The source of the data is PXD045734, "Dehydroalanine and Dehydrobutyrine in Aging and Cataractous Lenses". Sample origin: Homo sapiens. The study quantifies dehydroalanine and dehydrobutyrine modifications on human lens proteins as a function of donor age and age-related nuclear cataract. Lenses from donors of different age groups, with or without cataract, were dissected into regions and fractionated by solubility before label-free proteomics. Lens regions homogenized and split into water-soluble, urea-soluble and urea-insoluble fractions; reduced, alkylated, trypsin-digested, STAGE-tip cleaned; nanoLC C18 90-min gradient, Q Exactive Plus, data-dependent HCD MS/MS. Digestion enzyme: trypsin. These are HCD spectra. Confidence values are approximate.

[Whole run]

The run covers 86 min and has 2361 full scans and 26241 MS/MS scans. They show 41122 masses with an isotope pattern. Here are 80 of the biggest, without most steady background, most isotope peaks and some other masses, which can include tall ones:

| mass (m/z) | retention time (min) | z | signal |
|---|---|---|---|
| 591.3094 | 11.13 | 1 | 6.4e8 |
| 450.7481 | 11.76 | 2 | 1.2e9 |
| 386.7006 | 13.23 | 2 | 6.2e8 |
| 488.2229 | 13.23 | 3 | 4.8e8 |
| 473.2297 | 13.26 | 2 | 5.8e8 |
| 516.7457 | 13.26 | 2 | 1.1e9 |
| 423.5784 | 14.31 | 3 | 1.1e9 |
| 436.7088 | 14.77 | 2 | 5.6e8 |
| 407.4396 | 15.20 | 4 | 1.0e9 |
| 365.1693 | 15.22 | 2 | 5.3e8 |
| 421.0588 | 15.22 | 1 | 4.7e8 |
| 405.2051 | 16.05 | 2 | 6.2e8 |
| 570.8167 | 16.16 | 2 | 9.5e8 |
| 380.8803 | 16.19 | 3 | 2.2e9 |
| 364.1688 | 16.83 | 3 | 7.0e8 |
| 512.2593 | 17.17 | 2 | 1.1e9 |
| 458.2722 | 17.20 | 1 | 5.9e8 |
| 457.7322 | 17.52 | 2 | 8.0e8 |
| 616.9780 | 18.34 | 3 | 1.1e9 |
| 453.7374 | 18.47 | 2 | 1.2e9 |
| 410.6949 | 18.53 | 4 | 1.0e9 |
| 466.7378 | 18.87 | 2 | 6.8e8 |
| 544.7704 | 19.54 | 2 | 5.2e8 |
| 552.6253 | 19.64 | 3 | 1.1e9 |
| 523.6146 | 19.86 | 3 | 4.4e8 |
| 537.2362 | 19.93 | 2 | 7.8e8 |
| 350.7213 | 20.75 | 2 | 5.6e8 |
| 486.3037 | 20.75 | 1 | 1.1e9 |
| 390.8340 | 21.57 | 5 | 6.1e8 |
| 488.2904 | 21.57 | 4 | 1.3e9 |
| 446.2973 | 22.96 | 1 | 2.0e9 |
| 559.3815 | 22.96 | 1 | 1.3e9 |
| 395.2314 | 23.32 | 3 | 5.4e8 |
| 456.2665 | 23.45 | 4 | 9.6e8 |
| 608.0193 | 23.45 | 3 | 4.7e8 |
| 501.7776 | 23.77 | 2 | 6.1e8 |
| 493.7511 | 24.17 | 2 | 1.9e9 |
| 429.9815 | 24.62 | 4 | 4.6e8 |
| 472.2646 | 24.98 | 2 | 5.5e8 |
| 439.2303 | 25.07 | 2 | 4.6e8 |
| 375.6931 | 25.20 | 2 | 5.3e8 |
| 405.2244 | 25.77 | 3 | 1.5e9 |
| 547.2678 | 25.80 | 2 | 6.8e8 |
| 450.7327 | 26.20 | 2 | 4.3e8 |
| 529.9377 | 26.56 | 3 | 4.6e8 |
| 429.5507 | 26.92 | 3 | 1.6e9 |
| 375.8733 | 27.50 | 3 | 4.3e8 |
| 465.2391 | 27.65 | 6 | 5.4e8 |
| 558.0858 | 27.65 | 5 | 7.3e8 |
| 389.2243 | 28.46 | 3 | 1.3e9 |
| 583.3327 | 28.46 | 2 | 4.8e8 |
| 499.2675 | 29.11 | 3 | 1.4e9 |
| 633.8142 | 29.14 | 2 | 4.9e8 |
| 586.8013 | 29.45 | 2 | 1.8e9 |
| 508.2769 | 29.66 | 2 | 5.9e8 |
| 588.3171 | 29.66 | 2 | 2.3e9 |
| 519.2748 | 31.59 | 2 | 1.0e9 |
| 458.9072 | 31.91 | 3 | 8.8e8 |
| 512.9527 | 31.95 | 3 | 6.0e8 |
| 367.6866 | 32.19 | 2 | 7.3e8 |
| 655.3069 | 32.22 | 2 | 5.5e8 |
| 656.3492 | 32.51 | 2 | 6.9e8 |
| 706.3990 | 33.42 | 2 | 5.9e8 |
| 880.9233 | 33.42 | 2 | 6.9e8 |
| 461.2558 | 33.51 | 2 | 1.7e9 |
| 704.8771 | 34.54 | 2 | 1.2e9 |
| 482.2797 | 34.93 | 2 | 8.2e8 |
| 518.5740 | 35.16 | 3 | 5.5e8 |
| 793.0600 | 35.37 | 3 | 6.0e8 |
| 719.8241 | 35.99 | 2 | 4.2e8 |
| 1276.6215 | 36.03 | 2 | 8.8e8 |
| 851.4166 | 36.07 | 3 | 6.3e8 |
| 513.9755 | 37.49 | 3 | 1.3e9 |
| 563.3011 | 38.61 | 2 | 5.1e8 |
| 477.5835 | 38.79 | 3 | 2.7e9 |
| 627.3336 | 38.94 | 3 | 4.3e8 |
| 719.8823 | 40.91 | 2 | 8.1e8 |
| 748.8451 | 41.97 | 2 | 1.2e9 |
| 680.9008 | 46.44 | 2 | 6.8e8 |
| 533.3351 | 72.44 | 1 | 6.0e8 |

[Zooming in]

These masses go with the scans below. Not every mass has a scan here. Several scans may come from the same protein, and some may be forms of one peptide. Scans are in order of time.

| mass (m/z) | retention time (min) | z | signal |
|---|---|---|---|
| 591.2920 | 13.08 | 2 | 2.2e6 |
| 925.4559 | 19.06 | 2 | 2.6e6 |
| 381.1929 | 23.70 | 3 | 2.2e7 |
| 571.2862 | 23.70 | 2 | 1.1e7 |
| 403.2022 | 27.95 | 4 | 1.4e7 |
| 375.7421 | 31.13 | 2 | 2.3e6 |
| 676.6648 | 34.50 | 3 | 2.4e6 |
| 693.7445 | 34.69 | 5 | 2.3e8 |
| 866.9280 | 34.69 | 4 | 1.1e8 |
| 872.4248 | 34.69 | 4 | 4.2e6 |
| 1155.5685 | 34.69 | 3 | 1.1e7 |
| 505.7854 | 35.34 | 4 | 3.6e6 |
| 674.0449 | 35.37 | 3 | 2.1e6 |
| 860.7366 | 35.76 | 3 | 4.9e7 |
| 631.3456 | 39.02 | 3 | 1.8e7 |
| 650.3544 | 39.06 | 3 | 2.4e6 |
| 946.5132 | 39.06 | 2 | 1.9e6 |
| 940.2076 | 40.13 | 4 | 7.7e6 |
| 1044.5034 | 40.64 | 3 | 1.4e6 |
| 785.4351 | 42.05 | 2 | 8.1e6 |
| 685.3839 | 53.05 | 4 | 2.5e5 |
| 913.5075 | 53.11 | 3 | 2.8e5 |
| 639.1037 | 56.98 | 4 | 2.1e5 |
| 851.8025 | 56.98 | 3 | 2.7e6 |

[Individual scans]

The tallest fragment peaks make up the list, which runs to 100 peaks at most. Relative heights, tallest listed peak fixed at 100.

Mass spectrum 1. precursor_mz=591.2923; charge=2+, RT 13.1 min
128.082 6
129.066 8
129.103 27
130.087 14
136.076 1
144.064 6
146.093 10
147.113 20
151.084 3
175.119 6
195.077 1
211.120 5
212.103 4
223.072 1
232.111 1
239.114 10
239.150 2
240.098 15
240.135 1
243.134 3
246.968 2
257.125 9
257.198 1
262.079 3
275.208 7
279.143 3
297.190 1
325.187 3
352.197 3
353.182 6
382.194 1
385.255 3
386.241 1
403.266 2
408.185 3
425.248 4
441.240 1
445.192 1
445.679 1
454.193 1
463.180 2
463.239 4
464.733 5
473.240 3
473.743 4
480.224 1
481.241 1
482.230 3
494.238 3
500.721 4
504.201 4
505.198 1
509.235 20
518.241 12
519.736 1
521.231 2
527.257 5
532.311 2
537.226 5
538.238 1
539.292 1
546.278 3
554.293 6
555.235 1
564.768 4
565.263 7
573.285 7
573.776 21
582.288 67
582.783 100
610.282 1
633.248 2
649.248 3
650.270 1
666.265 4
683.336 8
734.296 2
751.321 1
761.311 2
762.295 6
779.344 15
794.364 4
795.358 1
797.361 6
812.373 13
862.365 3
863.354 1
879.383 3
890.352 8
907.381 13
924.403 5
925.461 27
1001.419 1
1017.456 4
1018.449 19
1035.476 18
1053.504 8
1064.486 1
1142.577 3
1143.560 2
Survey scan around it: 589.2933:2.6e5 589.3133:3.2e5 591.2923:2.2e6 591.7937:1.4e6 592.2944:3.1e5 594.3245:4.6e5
Peaks accounted for:
- 147.113: y1
- 275.208: y2
- 403.266: y3
- 532.311: y4
- 683.336: y5
- 812.373: y6
- 925.461: y7
- 463.239: y7^2+
- 1053.504: y8
- 527.257: y8^2+
- 257.125: b2
- 650.270: b5
- 907.381: b7
- 1035.476: b8
- 518.241: b8^2+
- 129.103: y1-18
- 130.087: y1-17
- 257.198: y2-18
- 385.255: y3-18
- 386.241: y3-17
- 794.364: y6-18
- 795.358: y6-17
- 239.114: b2-18
- 240.098: b2-17
- 352.197: b3-18
- 353.182: b3-17
- 481.241: b4-18
- 482.230: b4-17
- 633.248: b5-17
- 761.311: b6-18
- 762.295: b6-17
- 890.352: b7-17
- 1017.456: b8-18
- 1018.449: b8-17
- 509.235: b8-18^2+
- 879.383: a7
- 582.288: precursor-18^2+
- 582.783: precursor-17^2+
- 243.134: internal LE
- 537.226: internal E[+21.9819]EQK
Top hit: QQLEEEQKK plus a sodium ion in place of a proton (+21.982 Da), site not determined (confidence 0.90)
From: Ceramide kinase (CERK, Q8TCT0)

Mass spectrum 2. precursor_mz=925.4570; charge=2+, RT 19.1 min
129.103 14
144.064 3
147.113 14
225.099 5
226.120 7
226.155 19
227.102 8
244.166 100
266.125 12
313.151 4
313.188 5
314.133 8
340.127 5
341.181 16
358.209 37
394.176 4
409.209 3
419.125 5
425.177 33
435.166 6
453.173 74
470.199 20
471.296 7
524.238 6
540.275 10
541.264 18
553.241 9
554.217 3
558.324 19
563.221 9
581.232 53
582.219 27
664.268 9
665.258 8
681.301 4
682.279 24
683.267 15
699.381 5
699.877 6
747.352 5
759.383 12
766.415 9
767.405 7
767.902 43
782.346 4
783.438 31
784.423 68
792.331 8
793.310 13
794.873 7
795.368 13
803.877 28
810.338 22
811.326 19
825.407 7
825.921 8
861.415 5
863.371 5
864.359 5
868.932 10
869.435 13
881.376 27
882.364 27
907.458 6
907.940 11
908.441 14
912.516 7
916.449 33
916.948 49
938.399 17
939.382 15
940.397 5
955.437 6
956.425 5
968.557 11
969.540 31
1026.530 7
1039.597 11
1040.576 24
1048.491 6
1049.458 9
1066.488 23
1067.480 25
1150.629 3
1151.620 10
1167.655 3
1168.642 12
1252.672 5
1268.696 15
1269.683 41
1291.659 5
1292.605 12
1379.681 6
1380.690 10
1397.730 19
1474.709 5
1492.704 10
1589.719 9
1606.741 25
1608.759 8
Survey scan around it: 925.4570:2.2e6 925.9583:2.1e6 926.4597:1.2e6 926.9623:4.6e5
Peaks accounted for:
- 147.113: y1
- 244.166: y2
- 358.209: y3
- 471.296: y4
- 558.324: y5
- 783.438: y7
- 968.557: y9
- 1039.597: y10
- 1167.655: y11
- 1268.696: y12
- 767.405: y14^2+
- 582.219: b5
- 683.267: b6
- 811.326: b7
- 882.364: b8
- 939.382: b9
- 470.199: b9^2+
- 1067.480: b10
- 1292.605: b12
- 1492.704: b14
- 1606.741: b15
- 803.877: b15^2+
- 129.103: y1-18
- 226.155: y2-18
- 341.181: y3-17
- 766.415: y7-17
- 1150.629: y11-17
- 665.258: b6-18
- 793.310: b7-18
- 864.359: b8-18
- 1049.458: b10-18
- 681.301: b13-18^2+
- 1474.709: b14-18
- 1589.719: b15-17
- 794.873: b15-18^2+
- 795.368: b15-17^2+
- 916.449: precursor-18^2+
- 916.948: precursor-17^2+
- 226.120: internal PQ
- 266.125: internal HQ
- 313.151: internal PQS
- 340.127: internal SDH
- 540.275: internal PQSLN
Top hit: [+43.0058]-ASDHQTQAGKPQSLNPK (confidence 0.70)
From: Beta-crystallin B2 (CRYBB2, P43320), if the peptide is right

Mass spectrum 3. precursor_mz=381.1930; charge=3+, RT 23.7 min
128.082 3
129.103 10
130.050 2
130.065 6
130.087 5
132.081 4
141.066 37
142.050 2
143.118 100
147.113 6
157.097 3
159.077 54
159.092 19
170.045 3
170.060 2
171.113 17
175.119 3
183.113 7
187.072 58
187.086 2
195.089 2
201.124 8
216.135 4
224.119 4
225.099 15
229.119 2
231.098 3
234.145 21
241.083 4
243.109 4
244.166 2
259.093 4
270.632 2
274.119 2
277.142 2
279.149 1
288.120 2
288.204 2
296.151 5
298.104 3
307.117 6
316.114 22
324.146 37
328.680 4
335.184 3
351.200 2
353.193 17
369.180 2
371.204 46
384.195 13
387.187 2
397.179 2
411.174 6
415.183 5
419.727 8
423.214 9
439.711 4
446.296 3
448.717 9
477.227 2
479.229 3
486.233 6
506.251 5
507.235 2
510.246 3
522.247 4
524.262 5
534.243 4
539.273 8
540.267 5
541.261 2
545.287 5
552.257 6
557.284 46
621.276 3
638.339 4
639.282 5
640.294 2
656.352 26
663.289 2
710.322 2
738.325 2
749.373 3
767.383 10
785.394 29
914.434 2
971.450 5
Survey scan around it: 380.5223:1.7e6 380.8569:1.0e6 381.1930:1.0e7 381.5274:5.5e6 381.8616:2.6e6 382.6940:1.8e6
Peaks accounted for:
- 147.113: y1
- 234.145: y2
- 371.204: y3
- 557.284: y4
- 279.149: y4^2+
- 656.352: y5
- 328.680: y5^2+
- 785.394: y6
- 914.434: y7
- 971.450: y8
- 486.233: y8^2+
- 171.113: b2
- 129.103: y1-18
- 130.087: y1-17
- 216.135: y2-18
- 353.193: y3-18
- 539.273: y4-18
- 270.632: y4-17^2+
- 638.339: y5-18
- 767.383: y6-18
- 384.195: y6-18^2+
- 448.717: y7-18^2+
- 477.227: y8-18^2+
- 143.118: a2
- 157.097: internal VG
- 159.077: internal GE-28
- 187.072: internal GE
- 201.124: internal EV-28
- 225.099: internal HS
- 229.119: internal EV
- 231.098: internal EE-28
- 241.083: internal EE-18
- 259.093: internal EE
- 296.151: internal WH-28
- 298.104: internal GEE-18
- 316.114: internal GEE
- 324.146: internal WH
- 415.183: internal VGEE
- 423.214: internal VWH
- 510.246: internal VWHS
- 552.257: internal EVWH
- 159.092: immonium W
Top hit: AVGEEVWHSK (confidence 0.99)
From: Neural cell adhesion molecule 1 (NCAM1, P13591)

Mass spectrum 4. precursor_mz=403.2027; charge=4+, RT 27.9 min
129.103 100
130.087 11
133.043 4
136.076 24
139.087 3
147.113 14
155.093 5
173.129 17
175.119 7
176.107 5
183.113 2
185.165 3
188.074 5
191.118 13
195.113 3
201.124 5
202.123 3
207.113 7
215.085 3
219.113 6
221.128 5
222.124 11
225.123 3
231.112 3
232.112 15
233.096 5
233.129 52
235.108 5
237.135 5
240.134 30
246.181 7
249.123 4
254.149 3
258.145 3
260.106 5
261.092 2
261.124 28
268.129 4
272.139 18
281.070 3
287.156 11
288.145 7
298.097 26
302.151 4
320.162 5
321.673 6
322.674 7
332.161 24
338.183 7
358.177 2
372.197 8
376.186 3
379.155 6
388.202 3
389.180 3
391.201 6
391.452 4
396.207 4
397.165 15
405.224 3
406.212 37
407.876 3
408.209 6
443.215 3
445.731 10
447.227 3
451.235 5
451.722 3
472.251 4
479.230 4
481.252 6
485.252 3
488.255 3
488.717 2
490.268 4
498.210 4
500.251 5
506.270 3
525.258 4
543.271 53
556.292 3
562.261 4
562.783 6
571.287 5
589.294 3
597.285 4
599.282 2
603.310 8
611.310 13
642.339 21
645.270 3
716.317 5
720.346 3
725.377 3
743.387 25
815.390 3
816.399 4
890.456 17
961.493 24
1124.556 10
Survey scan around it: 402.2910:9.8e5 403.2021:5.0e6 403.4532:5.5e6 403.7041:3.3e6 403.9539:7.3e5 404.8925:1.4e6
Peaks accounted for:
- 147.113: y1
- 246.181: y2
- 406.212: y3
- 543.271: y4
- 272.139: y4^2+
- 642.339: y5
- 321.673: y5^2+
- 743.387: y6
- 372.197: y6^2+
- 890.456: y7
- 445.731: y7^2+
- 961.493: y8
- 481.252: y8^2+
- 1124.556: y9
- 562.783: y9^2+
- 611.310: y10^2+
- 407.876: y10^3+
- 338.183: y11^4+
- 261.092: b2
- 720.346: b6
- 129.103: y1-18
- 130.087: y1-17
- 388.202: y3-18
- 725.377: y6-18
- 235.108: b4-17^2+
- 525.258: b9-18^2+
- 233.096: a2
- 302.151: internal AFT-18
- 320.162: internal AFT
- 332.161: internal PYA
- 397.165: internal VHC[+57.0215]
- 479.230: internal PYAF
- 485.252: internal FTVH
- 498.210: internal TVHC[+57.0215]
- 133.043: immonium C(cam)
- 136.076: immonium Y
Top hit: MEKPYAFTVHC[+57.0215]VK (confidence 0.99)
From: Ceramide kinase (CERK, Q8TCT0)

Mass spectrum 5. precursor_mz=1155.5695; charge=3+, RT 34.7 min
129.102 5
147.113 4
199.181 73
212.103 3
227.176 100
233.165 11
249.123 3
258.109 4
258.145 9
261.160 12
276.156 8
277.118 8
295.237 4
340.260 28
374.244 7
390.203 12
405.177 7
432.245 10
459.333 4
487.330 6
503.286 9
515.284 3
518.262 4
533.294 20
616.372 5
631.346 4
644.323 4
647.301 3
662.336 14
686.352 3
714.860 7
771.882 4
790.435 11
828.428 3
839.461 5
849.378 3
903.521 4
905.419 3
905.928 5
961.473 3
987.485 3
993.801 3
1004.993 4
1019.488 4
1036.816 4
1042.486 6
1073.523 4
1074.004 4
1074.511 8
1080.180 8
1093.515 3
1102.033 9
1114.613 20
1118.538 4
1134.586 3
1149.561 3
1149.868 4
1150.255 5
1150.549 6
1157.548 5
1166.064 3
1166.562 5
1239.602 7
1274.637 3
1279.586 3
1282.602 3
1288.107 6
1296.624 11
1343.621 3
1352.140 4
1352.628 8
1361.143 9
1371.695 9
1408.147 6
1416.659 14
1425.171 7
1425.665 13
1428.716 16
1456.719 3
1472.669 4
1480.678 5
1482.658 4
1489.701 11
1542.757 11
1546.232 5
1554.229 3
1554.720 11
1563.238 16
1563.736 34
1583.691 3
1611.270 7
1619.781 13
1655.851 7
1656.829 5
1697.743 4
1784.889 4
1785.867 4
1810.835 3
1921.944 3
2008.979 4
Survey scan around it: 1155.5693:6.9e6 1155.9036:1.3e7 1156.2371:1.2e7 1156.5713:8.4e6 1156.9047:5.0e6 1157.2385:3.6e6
Peaks accounted for:
- 147.113: y1
- 276.156: y2
- 432.245: y4
- 533.294: y5
- 662.336: y6
- 790.435: y7
- 903.521: y8
- 1114.613: y10
- 1274.637: y11
- 1371.695: y12
- 686.352: y12^2+
- 1428.716: y13
- 714.860: y13^2+
- 1542.757: y14
- 771.882: y14^2+
- 1655.851: y15
- 828.428: y15^2+
- 1784.889: y16
- 1921.944: y17
- 961.473: y17^2+
- 2008.979: y18
- 1004.993: y18^2+
- 1073.523: y19^2+
- 1102.033: y20^2+
- 1166.064: y21^2+
- 1239.602: y22^2+
- 1296.624: y23^2+
- 1361.143: y24^2+
- 1425.171: y25^2+
- 1489.701: y26^2+
- 1563.238: y27^2+
- 1042.486: y27^3+
- 1619.781: y28^2+
- 1080.180: y28^3+
- 227.176: b2
- 340.260: b3
- 487.330: b4
- 616.372: b5
- 1134.586: b9
- 1456.719: b12
- 129.102: y1-18
- 258.145: y2-18
- 515.284: y5-18
- 644.323: y6-18
- 1093.515: y20-17^2+
- 1157.548: y21-17^2+
- 1288.107: y23-17^2+
- 1352.140: y24-18^2+
- 1352.628: y24-17^2+
- 1416.659: y25-17^2+
- 1480.678: y26-18^2+
- 1554.229: y27-18^2+
- 1554.720: y27-17^2+
- 1611.270: y28-17^2+
- 199.181: a2
- 459.333: a4
- 1149.561: precursor-18^3+
- 212.103: internal PN
- 233.165: internal IF-28
- 249.123: internal FE-28
- 258.109: internal EQ
- 261.160: internal IF
- 277.118: internal FE
- 374.244: internal IIF
- 390.203: internal IFE
- 405.177: internal FEQ
- 503.286: internal IIFE
- 518.262: internal IFEQ
- 1166.562: y21^2+ isotope
- 1425.665: y25^2+ isotope
- 1563.736: y27^2+ isotope
Top hit: IIIFEQENFQGHSHELNGPC[+57.0215]PNLKETGVEK (confidence 0.99)
From: Beta-crystallin B2 (CRYBB2, P43320)

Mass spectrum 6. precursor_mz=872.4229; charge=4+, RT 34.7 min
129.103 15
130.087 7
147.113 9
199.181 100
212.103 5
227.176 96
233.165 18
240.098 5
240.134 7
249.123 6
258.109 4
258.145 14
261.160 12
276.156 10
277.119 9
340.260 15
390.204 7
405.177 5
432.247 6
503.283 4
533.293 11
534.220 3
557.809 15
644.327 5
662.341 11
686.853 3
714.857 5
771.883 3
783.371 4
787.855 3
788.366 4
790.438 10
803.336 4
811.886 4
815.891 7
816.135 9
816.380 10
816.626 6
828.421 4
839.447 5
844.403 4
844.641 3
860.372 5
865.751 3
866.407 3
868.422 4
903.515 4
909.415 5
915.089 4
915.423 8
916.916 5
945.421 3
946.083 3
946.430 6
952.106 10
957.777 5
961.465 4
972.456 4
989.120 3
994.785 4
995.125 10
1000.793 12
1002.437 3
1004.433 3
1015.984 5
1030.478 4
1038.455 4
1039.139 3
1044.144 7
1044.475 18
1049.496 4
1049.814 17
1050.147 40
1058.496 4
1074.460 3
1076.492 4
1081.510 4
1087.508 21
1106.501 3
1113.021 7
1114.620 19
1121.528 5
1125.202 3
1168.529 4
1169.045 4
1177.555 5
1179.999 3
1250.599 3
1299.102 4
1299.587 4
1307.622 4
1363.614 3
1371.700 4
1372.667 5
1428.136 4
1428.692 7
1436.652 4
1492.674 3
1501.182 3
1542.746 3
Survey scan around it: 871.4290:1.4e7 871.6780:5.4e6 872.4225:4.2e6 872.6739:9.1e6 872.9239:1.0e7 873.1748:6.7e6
Peaks accounted for: nothing assigned
Top hit: unknown

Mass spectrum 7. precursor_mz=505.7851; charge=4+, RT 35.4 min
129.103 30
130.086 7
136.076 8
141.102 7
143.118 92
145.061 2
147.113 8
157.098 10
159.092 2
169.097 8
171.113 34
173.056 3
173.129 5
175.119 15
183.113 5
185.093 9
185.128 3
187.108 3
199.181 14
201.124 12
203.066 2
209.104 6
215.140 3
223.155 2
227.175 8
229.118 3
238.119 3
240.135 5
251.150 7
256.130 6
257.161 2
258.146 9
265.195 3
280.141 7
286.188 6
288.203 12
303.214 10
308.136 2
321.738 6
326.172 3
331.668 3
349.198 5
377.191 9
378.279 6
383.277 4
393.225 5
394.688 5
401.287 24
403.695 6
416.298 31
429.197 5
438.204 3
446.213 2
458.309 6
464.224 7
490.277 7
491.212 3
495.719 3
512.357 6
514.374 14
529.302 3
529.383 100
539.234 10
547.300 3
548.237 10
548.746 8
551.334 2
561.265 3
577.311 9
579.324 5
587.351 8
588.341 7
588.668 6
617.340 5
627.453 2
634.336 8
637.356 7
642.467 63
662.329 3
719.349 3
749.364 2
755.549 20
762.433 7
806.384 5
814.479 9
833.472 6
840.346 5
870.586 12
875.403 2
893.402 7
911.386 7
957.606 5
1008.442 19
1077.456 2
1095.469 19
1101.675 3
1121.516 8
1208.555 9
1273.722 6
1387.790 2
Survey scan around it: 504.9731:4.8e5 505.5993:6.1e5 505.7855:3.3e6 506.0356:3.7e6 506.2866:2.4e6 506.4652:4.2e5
Peaks accounted for:
- 147.113: y1
- 303.214: y2
- 416.298: y3
- 529.383: y4
- 265.195: y4^2+
- 642.467: y5
- 321.738: y5^2+
- 755.549: y6
- 378.279: y6^2+
- 870.586: y7
- 957.606: y8
- 1101.675: y10
- 551.334: y10^2+
- 1273.722: y12
- 637.356: y12^2+
- 762.433: y14^2+
- 833.472: y16^2+
- 588.341: y17^3+
- 617.340: y18^3+
- 171.113: b2
- 258.146: b3
- 634.336: b7
- 129.103: y1-18
- 130.086: y1-17
- 286.188: y2-17
- 512.357: y4-17
- 240.135: b3-18
- 143.118: a2
- 141.102: internal PA-28
- 145.061: internal GS
- 157.098: internal SP-28
- 169.097: internal PA
- 173.056: internal GD
- 173.129: internal LS-28
- 183.113: internal LS-18
- 185.093: internal SP
- 199.181: internal LI-28
- 201.124: internal LS
- 203.066: internal SD
- 209.104: internal AH
- 223.155: internal HL-28
- 227.175: internal LI
- 229.118: internal DL
- 238.119: internal SPA-18
- 251.150: internal HL
- 256.130: internal SPA
- 280.141: internal AAH
- 377.191: internal PAAH
- 383.277: internal LIR
- 393.225: internal AAHL
- 490.277: internal PAAHL
- 547.300: internal PAAHLG
Top hit: GLSPAAHLGDGSSDLILIRK (confidence 0.99)
From: Ceramide kinase (CERK, Q8TCT0)

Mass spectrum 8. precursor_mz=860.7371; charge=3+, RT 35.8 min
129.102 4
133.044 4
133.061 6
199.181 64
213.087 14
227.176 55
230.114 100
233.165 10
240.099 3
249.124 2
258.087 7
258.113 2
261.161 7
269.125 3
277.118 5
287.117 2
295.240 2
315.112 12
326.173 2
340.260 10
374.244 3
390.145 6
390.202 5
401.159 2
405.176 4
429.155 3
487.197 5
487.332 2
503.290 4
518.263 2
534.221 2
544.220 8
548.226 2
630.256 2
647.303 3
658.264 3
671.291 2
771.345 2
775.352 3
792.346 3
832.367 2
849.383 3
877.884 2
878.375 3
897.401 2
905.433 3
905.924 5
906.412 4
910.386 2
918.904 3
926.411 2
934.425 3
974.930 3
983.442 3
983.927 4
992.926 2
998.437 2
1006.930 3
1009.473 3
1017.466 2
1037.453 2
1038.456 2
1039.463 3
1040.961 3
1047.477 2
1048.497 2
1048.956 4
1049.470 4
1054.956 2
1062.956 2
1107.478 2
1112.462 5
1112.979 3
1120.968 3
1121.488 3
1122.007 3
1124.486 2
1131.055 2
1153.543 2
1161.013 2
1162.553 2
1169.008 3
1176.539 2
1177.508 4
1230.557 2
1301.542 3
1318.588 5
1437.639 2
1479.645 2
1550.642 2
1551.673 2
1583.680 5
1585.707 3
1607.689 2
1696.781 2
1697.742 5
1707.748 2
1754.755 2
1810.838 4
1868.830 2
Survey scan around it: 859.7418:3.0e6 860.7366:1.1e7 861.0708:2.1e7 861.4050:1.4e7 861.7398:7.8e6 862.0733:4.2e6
Against scan 5, this peptide measures about 884.50 Da lighter. Shared peaks include that scan's b2, b3 and b4. Shifted by that mass: scan 5's y10 to 230.114 (y2 here), y11 to 390.145 (y3 here), y12 to 487.197 (y4 here), y13 to 544.220 (y5 here), y14 to 658.264 (y6 here).
Peaks accounted for:
- 133.061: y1
- 230.114: y2
- 390.145: y3
- 487.197: y4
- 544.220: y5
- 658.264: y6
- 771.345: y7
- 1037.453: y9
- 1124.486: y10
- 1707.748: y15
- 918.904: y16^2+
- 1120.968: y19^2+
- 1177.508: y20^2+
- 227.176: b2
- 340.260: b3
- 487.332: b4
- 905.433: b15^2+
- 213.087: y2-17
- 1301.542: y12-17
- 910.386: y16-17^2+
- 1112.462: y19-17^2+
- 1169.008: y20-17^2+
- 199.181: a2
- 233.165: internal IF-28
- 249.124: internal FE-28
- 261.161: internal IF
- 269.125: internal NGP
- 277.118: internal FE
- 315.112: internal GPC[+57.0215]
- 374.244: internal IIF
- 390.202: internal IFE
- 405.176: internal FEQ
- 429.155: internal NGPC[+57.0215]
- 503.290: internal IIFE
- 518.263: internal IFEQ
- 534.221: internal FEQE
- 133.044: immonium C(cam)
- 1038.456: y9 isotope
- 1039.463: y9 2nd isotope
Top hit: IIIFEQENFQGHSHELNGPC[+57.0215]PN (confidence 0.99)
From: Beta-crystallin B2 (CRYBB2, P43320)

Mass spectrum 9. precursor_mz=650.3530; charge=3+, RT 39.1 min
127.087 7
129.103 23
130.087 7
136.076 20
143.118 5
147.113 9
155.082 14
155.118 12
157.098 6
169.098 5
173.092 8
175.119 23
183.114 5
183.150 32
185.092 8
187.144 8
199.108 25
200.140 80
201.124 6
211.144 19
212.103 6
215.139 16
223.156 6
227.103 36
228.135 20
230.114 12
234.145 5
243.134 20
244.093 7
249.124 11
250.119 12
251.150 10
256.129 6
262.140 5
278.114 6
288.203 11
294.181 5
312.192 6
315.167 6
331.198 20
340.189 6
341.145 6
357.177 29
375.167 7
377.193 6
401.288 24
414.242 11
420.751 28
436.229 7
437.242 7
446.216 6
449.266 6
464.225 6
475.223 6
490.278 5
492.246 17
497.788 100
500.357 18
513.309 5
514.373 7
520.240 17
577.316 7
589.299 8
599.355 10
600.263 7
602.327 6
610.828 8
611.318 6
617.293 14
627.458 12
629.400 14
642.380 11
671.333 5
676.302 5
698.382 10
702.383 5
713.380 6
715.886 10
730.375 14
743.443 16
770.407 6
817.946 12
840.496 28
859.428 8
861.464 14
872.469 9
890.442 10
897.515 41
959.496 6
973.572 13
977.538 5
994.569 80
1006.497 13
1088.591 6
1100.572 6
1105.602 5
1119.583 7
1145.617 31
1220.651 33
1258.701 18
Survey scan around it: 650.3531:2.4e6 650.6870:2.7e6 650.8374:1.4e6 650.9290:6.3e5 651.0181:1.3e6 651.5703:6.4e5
Peaks accounted for:
- 175.119: y1
- 288.203: y2
- 401.288: y3
- 514.373: y4
- 627.458: y5
- 973.572: y9
- 1088.591: y10
- 1145.617: y11
- 1258.701: y12
- 698.382: y13^2+
- 817.946: y16^2+
- 228.135: b2
- 315.167: b3
- 861.464: b9
- 200.140: a2
- 256.129: internal SPA
- 377.193: internal PAAH
- 490.278: internal PAAHL
Top hit: [+57.0215]-GLSPAAHLGDGSSDLILIR (confidence 0.65)
From: Ceramide kinase (CERK, Q8TCT0), if the peptide is right

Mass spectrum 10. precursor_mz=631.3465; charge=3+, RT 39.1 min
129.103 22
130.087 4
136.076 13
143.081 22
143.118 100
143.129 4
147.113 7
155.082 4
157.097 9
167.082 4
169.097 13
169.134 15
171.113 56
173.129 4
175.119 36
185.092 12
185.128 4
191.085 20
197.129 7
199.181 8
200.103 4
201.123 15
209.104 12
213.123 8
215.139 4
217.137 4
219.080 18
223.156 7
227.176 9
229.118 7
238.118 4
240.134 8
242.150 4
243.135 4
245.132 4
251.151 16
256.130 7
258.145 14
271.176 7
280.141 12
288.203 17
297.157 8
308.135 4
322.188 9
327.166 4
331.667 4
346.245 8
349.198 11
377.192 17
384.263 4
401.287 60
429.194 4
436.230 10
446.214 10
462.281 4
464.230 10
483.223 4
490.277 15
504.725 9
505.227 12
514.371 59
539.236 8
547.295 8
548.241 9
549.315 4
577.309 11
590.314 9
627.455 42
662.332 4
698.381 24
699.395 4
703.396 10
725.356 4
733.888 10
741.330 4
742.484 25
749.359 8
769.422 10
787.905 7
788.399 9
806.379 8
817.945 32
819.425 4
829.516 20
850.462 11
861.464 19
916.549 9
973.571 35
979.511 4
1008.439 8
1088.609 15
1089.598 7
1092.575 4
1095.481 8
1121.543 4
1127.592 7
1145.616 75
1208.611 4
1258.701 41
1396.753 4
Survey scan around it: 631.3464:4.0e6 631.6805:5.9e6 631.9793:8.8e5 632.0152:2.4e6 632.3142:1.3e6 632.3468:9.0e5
Against scan 7, the neutral mass is about 128.09 Da lighter. Shared peaks include that scan's b2 and b3. Shifted by that mass: scan 7's y2 to 175.119 (y1 here), y3 to 288.203 (y2 here), y4 to 401.287 (y3 here), y5 to 514.371 (y4 here), y6 to 627.455 (y5 here).
Peaks accounted for:
- 175.119: y1
- 288.203: y2
- 401.287: y3
- 514.371: y4
- 627.455: y5
- 742.484: y6
- 829.516: y7
- 916.549: y8
- 973.571: y9
- 1145.616: y11
- 1258.701: y12
- 698.381: y13^2+
- 769.422: y15^2+
- 817.945: y16^2+
- 861.464: y17^2+
- 171.113: b2
- 258.145: b3
- 271.176: y2-17
- 384.263: y3-17
- 240.134: b3-18
- 850.462: b18-18^2+
- 143.118: a2
- 143.081: internal AA
- 157.097: internal SP-28
- 167.082: internal SP-18
- 169.097: internal PA
- 173.129: internal LS-28
- 185.092: internal SP
- 199.181: internal LI-28
- 201.123: internal LS
- 209.104: internal AH
- 223.156: internal HL-28
- 227.176: internal LI
- 229.118: internal DL
- 238.118: internal SPA-18
- 251.151: internal HL
- 256.130: internal SPA
- 280.141: internal AAH
- 322.188: internal AHL
- 327.166: internal SPAA
- 377.192: internal PAAH
- 490.277: internal PAAHL
- 547.295: internal PAAHLG
Top hit: GLSPAAHLGDGSSDLILIR (confidence 0.99)
From: Ceramide kinase (CERK, Q8TCT0)

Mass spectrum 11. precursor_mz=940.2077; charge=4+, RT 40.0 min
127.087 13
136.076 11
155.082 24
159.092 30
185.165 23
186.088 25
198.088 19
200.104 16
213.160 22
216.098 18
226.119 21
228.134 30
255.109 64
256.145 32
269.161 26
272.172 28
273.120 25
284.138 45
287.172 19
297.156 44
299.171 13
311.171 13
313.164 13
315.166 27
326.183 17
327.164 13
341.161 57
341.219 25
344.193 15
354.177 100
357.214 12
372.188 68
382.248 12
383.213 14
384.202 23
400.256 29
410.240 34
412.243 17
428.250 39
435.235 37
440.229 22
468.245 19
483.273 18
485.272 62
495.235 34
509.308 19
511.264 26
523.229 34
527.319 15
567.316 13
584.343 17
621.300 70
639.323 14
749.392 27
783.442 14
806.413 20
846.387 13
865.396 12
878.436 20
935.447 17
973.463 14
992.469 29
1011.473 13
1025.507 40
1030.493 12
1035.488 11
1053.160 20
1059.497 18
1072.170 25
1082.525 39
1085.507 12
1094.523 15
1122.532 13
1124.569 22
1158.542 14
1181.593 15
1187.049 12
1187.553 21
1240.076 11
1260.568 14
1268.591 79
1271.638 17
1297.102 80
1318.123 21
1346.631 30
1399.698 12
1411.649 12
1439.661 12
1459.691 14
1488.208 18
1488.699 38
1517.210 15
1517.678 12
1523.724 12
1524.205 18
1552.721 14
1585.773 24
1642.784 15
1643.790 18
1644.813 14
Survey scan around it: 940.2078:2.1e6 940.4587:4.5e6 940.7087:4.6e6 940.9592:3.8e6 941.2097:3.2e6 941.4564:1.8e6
Peaks accounted for:
- 272.172: y2
- 435.235: y3
- 621.300: y5
- 749.392: y6
- 878.436: y7
- 1025.507: y8
- 1124.569: y9
- 1271.638: y10
- 1399.698: y11
- 1585.773: y13
- 1158.542: y19^2+
- 1240.076: y20^2+
- 1268.591: y21^2+
- 1318.123: y22^2+
- 1459.691: y24^2+
- 973.463: y24^3+
- 1488.208: y25^2+
- 992.469: y25^3+
- 1523.724: y26^2+
- 186.088: b2
- 273.120: b3
- 372.188: b4
- 485.272: b5
- 584.343: b6
- 783.442: b8
- 1085.507: y18-17^2+
- 255.109: b3-18
- 354.177: b4-18
- 344.193: a4
- 226.119: internal AGP
- 297.156: internal KGE-18
- 299.171: internal VQA
- 315.166: internal KGE
- 341.161: internal GPW
- 341.219: internal LVQ
- 357.214: internal GSVL
- 440.229: internal GPWV
- 136.076: immonium Y
- 159.092: immonium W
- 1488.699: y25^2+ isotope
Top hit: [+57.0215]-AGSVLVQAGPWVGYEQANC[+57.0215]KGEQFVFEKGEYPR (confidence 0.80)
From: Beta-crystallin B2 (CRYBB2, P43320), if the peptide is right

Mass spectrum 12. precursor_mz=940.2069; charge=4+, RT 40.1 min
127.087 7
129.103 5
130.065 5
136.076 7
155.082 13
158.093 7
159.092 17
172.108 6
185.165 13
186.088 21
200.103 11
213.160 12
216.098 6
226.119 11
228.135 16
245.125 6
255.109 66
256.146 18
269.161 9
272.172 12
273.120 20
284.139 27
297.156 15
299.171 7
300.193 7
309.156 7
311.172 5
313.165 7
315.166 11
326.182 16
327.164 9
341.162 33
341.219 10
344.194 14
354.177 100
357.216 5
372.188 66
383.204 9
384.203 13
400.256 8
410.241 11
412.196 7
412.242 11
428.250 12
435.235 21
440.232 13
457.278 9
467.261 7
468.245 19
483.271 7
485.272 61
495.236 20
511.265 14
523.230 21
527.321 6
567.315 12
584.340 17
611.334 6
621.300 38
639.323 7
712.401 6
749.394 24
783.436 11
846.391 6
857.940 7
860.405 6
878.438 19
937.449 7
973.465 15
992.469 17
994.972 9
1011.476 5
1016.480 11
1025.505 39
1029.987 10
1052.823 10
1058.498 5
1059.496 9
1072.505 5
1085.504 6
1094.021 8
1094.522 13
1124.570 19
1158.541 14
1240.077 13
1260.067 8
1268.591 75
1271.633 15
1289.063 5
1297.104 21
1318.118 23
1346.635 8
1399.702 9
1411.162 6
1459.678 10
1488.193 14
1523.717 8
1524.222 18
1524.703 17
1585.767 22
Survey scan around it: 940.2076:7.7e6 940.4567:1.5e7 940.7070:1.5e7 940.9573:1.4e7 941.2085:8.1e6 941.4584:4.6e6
Peaks accounted for:
- 272.172: y2
- 435.235: y3
- 621.300: y5
- 749.394: y6
- 878.438: y7
- 1025.505: y8
- 1124.570: y9
- 1271.633: y10
- 1399.702: y11
- 1585.767: y13
- 937.449: y15^2+
- 1029.987: y17^2+
- 1094.021: y18^2+
- 1158.541: y19^2+
- 1240.077: y20^2+
- 1268.591: y21^2+
- 1318.118: y22^2+
- 1411.162: y23^2+
- 1459.678: y24^2+
- 973.465: y24^3+
- 1488.193: y25^2+
- 992.469: y25^3+
- 1523.717: y26^2+
- 186.088: b2
- 273.120: b3
- 372.188: b4
- 485.272: b5
- 584.340: b6
- 712.401: b7
- 783.436: b8
- 1085.504: y18-17^2+
- 1260.067: y21-17^2+
- 255.109: b3-18
- 354.177: b4-18
- 467.261: b5-18
- 158.093: a2
- 245.125: a3
- 344.194: a4
- 457.278: a5
- 127.087: internal GP-28
- 155.082: internal GP
- 172.108: internal QA-28
- 185.165: internal VL-28
- 200.103: internal QA
- 213.160: internal VL
- 226.119: internal AGP
- 228.135: internal VQ
- 256.146: internal PW-28
- 284.139: internal PW
- 297.156: internal KGE-18
- 299.171: internal VQA
- 300.193: internal SVL
- 315.166: internal KGE
- 341.162: internal GPW
- 341.219: internal LVQ
- 357.216: internal GSVL
- 412.196: internal AGPW
- 440.232: internal GPWV
- 136.076: immonium Y
- 159.092: immonium W
- 1094.522: y18^2+ isotope
- 1524.222: y26^2+ isotope
Top hit: [+57.0215]-AGSVLVQAGPWVGYEQANC[+57.0215]KGEQFVFEKGEYPR (confidence 0.70)
From: Beta-crystallin B2 (CRYBB2, P43320), if the peptide is right

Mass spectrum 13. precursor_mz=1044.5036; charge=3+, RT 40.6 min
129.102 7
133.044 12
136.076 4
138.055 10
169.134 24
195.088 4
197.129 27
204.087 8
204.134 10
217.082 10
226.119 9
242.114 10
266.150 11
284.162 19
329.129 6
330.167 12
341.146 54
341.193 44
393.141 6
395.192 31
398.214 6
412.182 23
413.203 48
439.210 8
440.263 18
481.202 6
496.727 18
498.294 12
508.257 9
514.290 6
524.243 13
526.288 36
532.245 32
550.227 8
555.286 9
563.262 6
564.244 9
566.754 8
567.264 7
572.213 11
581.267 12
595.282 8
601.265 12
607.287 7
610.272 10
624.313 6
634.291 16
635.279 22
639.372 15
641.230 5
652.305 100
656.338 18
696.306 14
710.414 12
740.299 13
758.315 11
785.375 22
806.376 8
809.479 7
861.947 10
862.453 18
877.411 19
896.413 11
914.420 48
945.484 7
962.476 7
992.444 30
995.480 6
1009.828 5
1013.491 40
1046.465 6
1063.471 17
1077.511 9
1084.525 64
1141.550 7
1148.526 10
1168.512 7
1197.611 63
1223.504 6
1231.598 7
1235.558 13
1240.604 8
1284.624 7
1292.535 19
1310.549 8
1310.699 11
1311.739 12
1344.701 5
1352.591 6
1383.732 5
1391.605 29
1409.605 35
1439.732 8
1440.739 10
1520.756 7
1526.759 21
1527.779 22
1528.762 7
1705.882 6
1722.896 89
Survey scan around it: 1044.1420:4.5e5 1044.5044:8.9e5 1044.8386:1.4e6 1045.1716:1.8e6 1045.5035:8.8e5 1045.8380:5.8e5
Peaks accounted for:
- 204.134: y2
- 341.193: y3
- 440.263: y4
- 555.286: y5
- 656.338: y6
- 785.375: y7
- 914.420: y8
- 1013.491: y9
- 1084.525: y10
- 1197.611: y11
- 1310.699: y12
- 1439.732: y13
- 1526.759: y14
- 1722.896: y16
- 861.947: y16^2+
- 1240.604: y24^2+
- 242.114: b2
- 524.243: b6
- 581.267: b7
- 652.305: b8
- 806.376: b10
- 877.411: b11
- 992.444: b12
- 1063.471: b13
- 1223.504: b14
- 1310.549: b15
- 1409.605: b16
- 129.102: y1-18
- 896.413: y8-18
- 995.480: y9-18
- 1705.882: y16-17
- 1231.598: y24-18^2+
- 563.262: b7-18
- 634.291: b8-18
- 1292.535: b15-18
- 1391.605: b16-18
- 624.313: a8
- 169.134: internal VP-28
- 195.088: internal HG
- 197.129: internal VP
- 217.082: internal SE
- 226.119: internal PGA
- 266.150: internal SVP-18
- 284.162: internal SVP
- 330.167: internal SEI
- 341.146: internal PGAD
- 412.182: internal PGADA
- 413.203: internal PVSE
- 526.288: internal PVSEI
- 572.213: internal PGADAC[+57.0215]
- 639.372: internal PVSEII
- 133.044: immonium C(cam)
- 862.453: y16^2+ isotope
- 1440.739: y13 isotope
Top hit: [+57.0215]-SPGPGAGAPGADAC[+57.0215]SVPVSEIIAVEETDVHGK (confidence 0.40)
From: Ceramide kinase (CERK, Q8TCT0), if the peptide is right

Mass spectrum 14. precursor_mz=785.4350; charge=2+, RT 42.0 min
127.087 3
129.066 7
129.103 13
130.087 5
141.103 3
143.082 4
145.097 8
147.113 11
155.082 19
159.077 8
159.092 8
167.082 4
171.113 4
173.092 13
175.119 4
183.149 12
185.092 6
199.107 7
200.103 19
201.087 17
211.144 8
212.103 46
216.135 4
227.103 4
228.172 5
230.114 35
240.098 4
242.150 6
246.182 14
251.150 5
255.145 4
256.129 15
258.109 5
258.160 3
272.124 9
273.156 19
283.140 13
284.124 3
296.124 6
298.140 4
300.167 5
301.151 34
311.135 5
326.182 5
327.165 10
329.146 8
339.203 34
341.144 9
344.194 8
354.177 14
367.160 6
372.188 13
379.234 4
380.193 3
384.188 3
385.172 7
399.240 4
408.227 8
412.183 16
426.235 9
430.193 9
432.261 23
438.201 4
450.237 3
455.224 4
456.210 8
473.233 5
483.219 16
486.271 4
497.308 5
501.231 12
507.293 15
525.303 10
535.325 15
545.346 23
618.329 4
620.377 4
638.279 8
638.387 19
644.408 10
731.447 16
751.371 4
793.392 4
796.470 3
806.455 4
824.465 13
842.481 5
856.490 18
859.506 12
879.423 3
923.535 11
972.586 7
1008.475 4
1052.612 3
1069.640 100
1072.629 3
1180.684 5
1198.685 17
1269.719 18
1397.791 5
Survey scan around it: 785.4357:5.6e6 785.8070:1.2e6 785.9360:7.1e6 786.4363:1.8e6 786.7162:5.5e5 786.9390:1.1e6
Peaks accounted for:
- 147.113: y1
- 246.182: y2
- 432.261: y3
- 545.346: y4
- 644.408: y5
- 731.447: y6
- 859.506: y7
- 972.586: y8
- 1069.640: y9
- 535.325: y9^2+
- 1198.685: y10
- 1269.719: y11
- 1397.791: y13
- 173.092: b2
- 230.114: b3
- 301.151: b4
- 372.188: b5
- 501.231: b6
- 129.103: y1-18
- 130.087: y1-17
- 228.172: y2-18
- 842.481: y7-17
- 1052.612: y9-17
- 1180.684: y10-18
- 155.082: b2-18
- 212.103: b3-18
- 283.140: b4-18
- 354.177: b5-18
- 483.219: b6-18
- 145.097: a2
- 273.156: a4
- 344.194: a5
- 473.233: a6
- 129.066: internal GA
- 143.082: internal AA
- 159.077: internal TG
- 183.149: internal PL-28
- 199.107: internal EP-28
- 200.103: internal GAA
- 201.087: internal AE
- 211.144: internal PL
- 227.103: internal EP
- 242.150: internal LQ
- 272.124: internal AAE
- 298.140: internal AEP
- 329.146: internal GAAE
- 339.203: internal PLQ
- 399.240: internal VLW
- 426.235: internal PLQS
- 486.271: internal SVLW
- 525.303: internal PLQSV
- 638.387: internal PLQSVL
- 159.092: immonium W
Top hit: ATGAAEPLQSVLWVK (confidence 0.99)
From: Ceramide kinase (CERK, Q8TCT0)

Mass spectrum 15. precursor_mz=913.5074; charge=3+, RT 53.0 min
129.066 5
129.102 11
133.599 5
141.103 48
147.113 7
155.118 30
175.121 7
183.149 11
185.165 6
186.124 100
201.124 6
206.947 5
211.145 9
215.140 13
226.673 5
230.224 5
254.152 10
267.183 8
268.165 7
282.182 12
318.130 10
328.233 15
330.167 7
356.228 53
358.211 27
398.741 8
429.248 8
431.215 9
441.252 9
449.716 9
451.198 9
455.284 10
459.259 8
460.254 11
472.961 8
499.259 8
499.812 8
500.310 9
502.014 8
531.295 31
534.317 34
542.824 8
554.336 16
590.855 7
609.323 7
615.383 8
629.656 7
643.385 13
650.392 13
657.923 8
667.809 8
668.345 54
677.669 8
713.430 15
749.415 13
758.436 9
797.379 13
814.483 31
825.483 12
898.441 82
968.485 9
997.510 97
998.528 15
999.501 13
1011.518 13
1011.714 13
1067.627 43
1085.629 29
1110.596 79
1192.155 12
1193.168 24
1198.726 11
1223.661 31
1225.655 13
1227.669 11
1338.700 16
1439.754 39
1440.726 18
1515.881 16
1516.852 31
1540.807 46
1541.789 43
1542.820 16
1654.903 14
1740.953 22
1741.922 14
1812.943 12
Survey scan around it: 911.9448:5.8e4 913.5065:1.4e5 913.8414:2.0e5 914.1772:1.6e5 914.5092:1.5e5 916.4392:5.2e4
Peaks accounted for:
- 147.113: y1
- 460.254: y4
- 531.295: y5
- 668.345: y6
- 797.379: y7
- 898.441: y8
- 449.716: y8^2+
- 997.510: y9
- 499.259: y9^2+
- 1110.596: y10
- 1223.661: y11
- 1338.700: y12
- 1439.754: y13
- 1540.807: y14
- 1192.155: y22^2+
- 1227.669: y23^2+
- 186.124: b1
- 356.228: b3
- 713.430: b6
- 814.483: b7
- 499.812: b9^2+
- 1085.629: b10
- 1198.726: b11
- 650.392: b12^2+
- 758.436: b14^2+
- 129.102: y1-18
- 201.124: y2-17
- 267.183: b2-18
- 268.165: b2-17
- 398.741: b7-18^2+
- 455.284: b8-18^2+
- 1067.627: b10-18
- 534.317: b10-18^2+
- 590.855: b11-18^2+
- 749.415: b14-18^2+
- 328.233: a3
- 183.149: internal PL-28
- 211.145: internal PL
- 215.140: internal TL
- 282.182: internal APL
- 318.130: internal TTD
- 330.167: internal TDI
- 358.211: internal PLF
- 429.248: internal APLF
- 431.215: internal ITTD
- 459.259: internal PLFT
- 643.385: internal PLFTLA
- 500.310: b9^2+ isotope
Top hit: [+57.0215]-KVAPLFTLASITTDIIVTEHANQAK (confidence 0.85)
From: Ceramide kinase (CERK, Q8TCT0)

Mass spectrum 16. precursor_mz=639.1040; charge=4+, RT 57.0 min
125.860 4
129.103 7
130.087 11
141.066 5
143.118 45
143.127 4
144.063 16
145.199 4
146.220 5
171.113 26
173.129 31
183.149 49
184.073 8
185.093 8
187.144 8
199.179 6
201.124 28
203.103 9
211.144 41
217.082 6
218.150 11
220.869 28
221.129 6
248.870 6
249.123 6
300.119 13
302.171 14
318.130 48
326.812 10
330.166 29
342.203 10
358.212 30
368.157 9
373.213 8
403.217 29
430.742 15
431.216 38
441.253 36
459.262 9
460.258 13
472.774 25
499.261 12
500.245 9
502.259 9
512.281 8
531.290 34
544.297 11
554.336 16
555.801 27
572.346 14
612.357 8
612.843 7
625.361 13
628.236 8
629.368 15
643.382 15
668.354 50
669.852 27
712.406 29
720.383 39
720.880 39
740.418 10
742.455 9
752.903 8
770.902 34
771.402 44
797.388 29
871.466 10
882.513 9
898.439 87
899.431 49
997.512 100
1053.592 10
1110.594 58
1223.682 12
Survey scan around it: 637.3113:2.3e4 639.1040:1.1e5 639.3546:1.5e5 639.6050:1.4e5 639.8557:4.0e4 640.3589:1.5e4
Against scan 15, the neutral mass is about 185.11 Da lighter. The peaks in common include scan 15's y5, y6, y7, y8, y9, y9^2+, y10 and y11. Shifted by that mass: that scan's b3 to 171.113 (b2 here), b7 to 629.368 (b6 here).
Peaks accounted for:
- 218.150: y2
- 460.258: y4
- 531.290: y5
- 668.354: y6
- 797.388: y7
- 898.439: y8
- 997.512: y9
- 499.261: y9^2+
- 1110.594: y10
- 555.801: y10^2+
- 1223.682: y11
- 669.852: y12^2+
- 720.383: y13^2+
- 770.902: y14^2+
- 171.113: b2
- 629.368: b6
- 742.455: b7
- 129.103: y1-18
- 130.087: y1-17
- 201.124: y2-17
- 882.513: b9-18
- 143.118: a2
- 183.149: internal PL-28
- 185.093: internal TT-18
- 203.103: internal TT
- 211.144: internal PL
- 217.082: internal TD
- 221.129: internal FT-28
- 249.123: internal FT
- 300.119: internal TTD-18
- 302.171: internal SIT
- 318.130: internal TTD
- 330.166: internal TDI
- 342.203: internal DII
- 358.212: internal PLF
- 368.157: internal TEH
- 403.217: internal SITT
- 431.216: internal ITTD
- 459.262: internal PLFT
- 572.346: internal PLFTL
- 643.382: internal PLFTLA
- 720.880: y13^2+ isotope
- 771.402: y14^2+ isotope
Top hit: VAPLFTLASITTDIIVTEHANQAK (confidence 0.99)
From: Ceramide kinase (CERK, Q8TCT0)

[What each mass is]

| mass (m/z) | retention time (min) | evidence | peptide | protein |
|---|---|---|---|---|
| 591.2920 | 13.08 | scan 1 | QQLEEEQKK and a sodium ion in place of a proton (+21.982 Da), position not fixed by the fragments | CERK |
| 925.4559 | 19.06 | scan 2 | [+43.0058]-ASDHQTQAGKPQSLNPK (uncertain) | CRYBB2, if the peptide is right |
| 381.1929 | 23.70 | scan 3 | AVGEEVWHSK | NCAM1 |
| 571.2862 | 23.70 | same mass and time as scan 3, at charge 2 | AVGEEVWHSK | NCAM1 |
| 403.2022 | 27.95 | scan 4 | MEKPYAFTVHC[+57.0215]VK | CERK |
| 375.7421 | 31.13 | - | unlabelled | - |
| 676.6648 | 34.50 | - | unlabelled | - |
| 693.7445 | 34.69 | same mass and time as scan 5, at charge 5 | IIIFEQENFQGHSHELNGPC[+57.0215]PNLKETGVEK | CRYBB2 |
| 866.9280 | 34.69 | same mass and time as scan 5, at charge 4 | IIIFEQENFQGHSHELNGPC[+57.0215]PNLKETGVEK | CRYBB2 |
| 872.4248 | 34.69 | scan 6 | unlabelled | - |
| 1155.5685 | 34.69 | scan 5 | IIIFEQENFQGHSHELNGPC[+57.0215]PNLKETGVEK | CRYBB2 |
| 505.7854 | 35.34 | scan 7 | GLSPAAHLGDGSSDLILIRK | CERK |
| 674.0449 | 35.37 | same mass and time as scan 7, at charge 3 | GLSPAAHLGDGSSDLILIRK | CERK |
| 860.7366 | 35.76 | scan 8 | IIIFEQENFQGHSHELNGPC[+57.0215]PN | CRYBB2 |
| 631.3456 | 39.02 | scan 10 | GLSPAAHLGDGSSDLILIR | CERK |
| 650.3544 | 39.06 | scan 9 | [+57.0215]-GLSPAAHLGDGSSDLILIR (uncertain) | CERK, if the peptide is right |
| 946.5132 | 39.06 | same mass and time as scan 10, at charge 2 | GLSPAAHLGDGSSDLILIR | CERK |
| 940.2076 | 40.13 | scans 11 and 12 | [+57.0215]-AGSVLVQAGPWVGYEQANC[+57.0215]KGEQFVFEKGEYPR (uncertain) | CRYBB2, if the peptide is right |
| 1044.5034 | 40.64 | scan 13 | [+57.0215]-SPGPGAGAPGADAC[+57.0215]SVPVSEIIAVEETDVHGK (only a guess) | CERK, if the peptide is right |
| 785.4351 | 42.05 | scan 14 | ATGAAEPLQSVLWVK | CERK |
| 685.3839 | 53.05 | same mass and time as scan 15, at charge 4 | [+57.0215]-KVAPLFTLASITTDIIVTEHANQAK | CERK |
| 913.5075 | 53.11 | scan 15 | [+57.0215]-KVAPLFTLASITTDIIVTEHANQAK | CERK |
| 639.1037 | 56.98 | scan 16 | VAPLFTLASITTDIIVTEHANQAK | CERK |
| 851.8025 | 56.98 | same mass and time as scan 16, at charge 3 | VAPLFTLASITTDIIVTEHANQAK | CERK |

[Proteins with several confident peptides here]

- Scans 1, 4, 7, 10, 14, 15 and 16: 7 peptides of Ceramide kinase (CERK, Q8TCT0). These scans cover residues 3-17, 78-90, 153-177, 359-367 and 406-425 of its 537 residues. Scans 9 and 13 may belong here too.
- Scans 5 and 8: 2 peptides of Beta-crystallin B2 (CRYBB2, P43320). These scans cover residues 19-48 of its 205 residues. Scans 2, 11 and 12 may belong here too.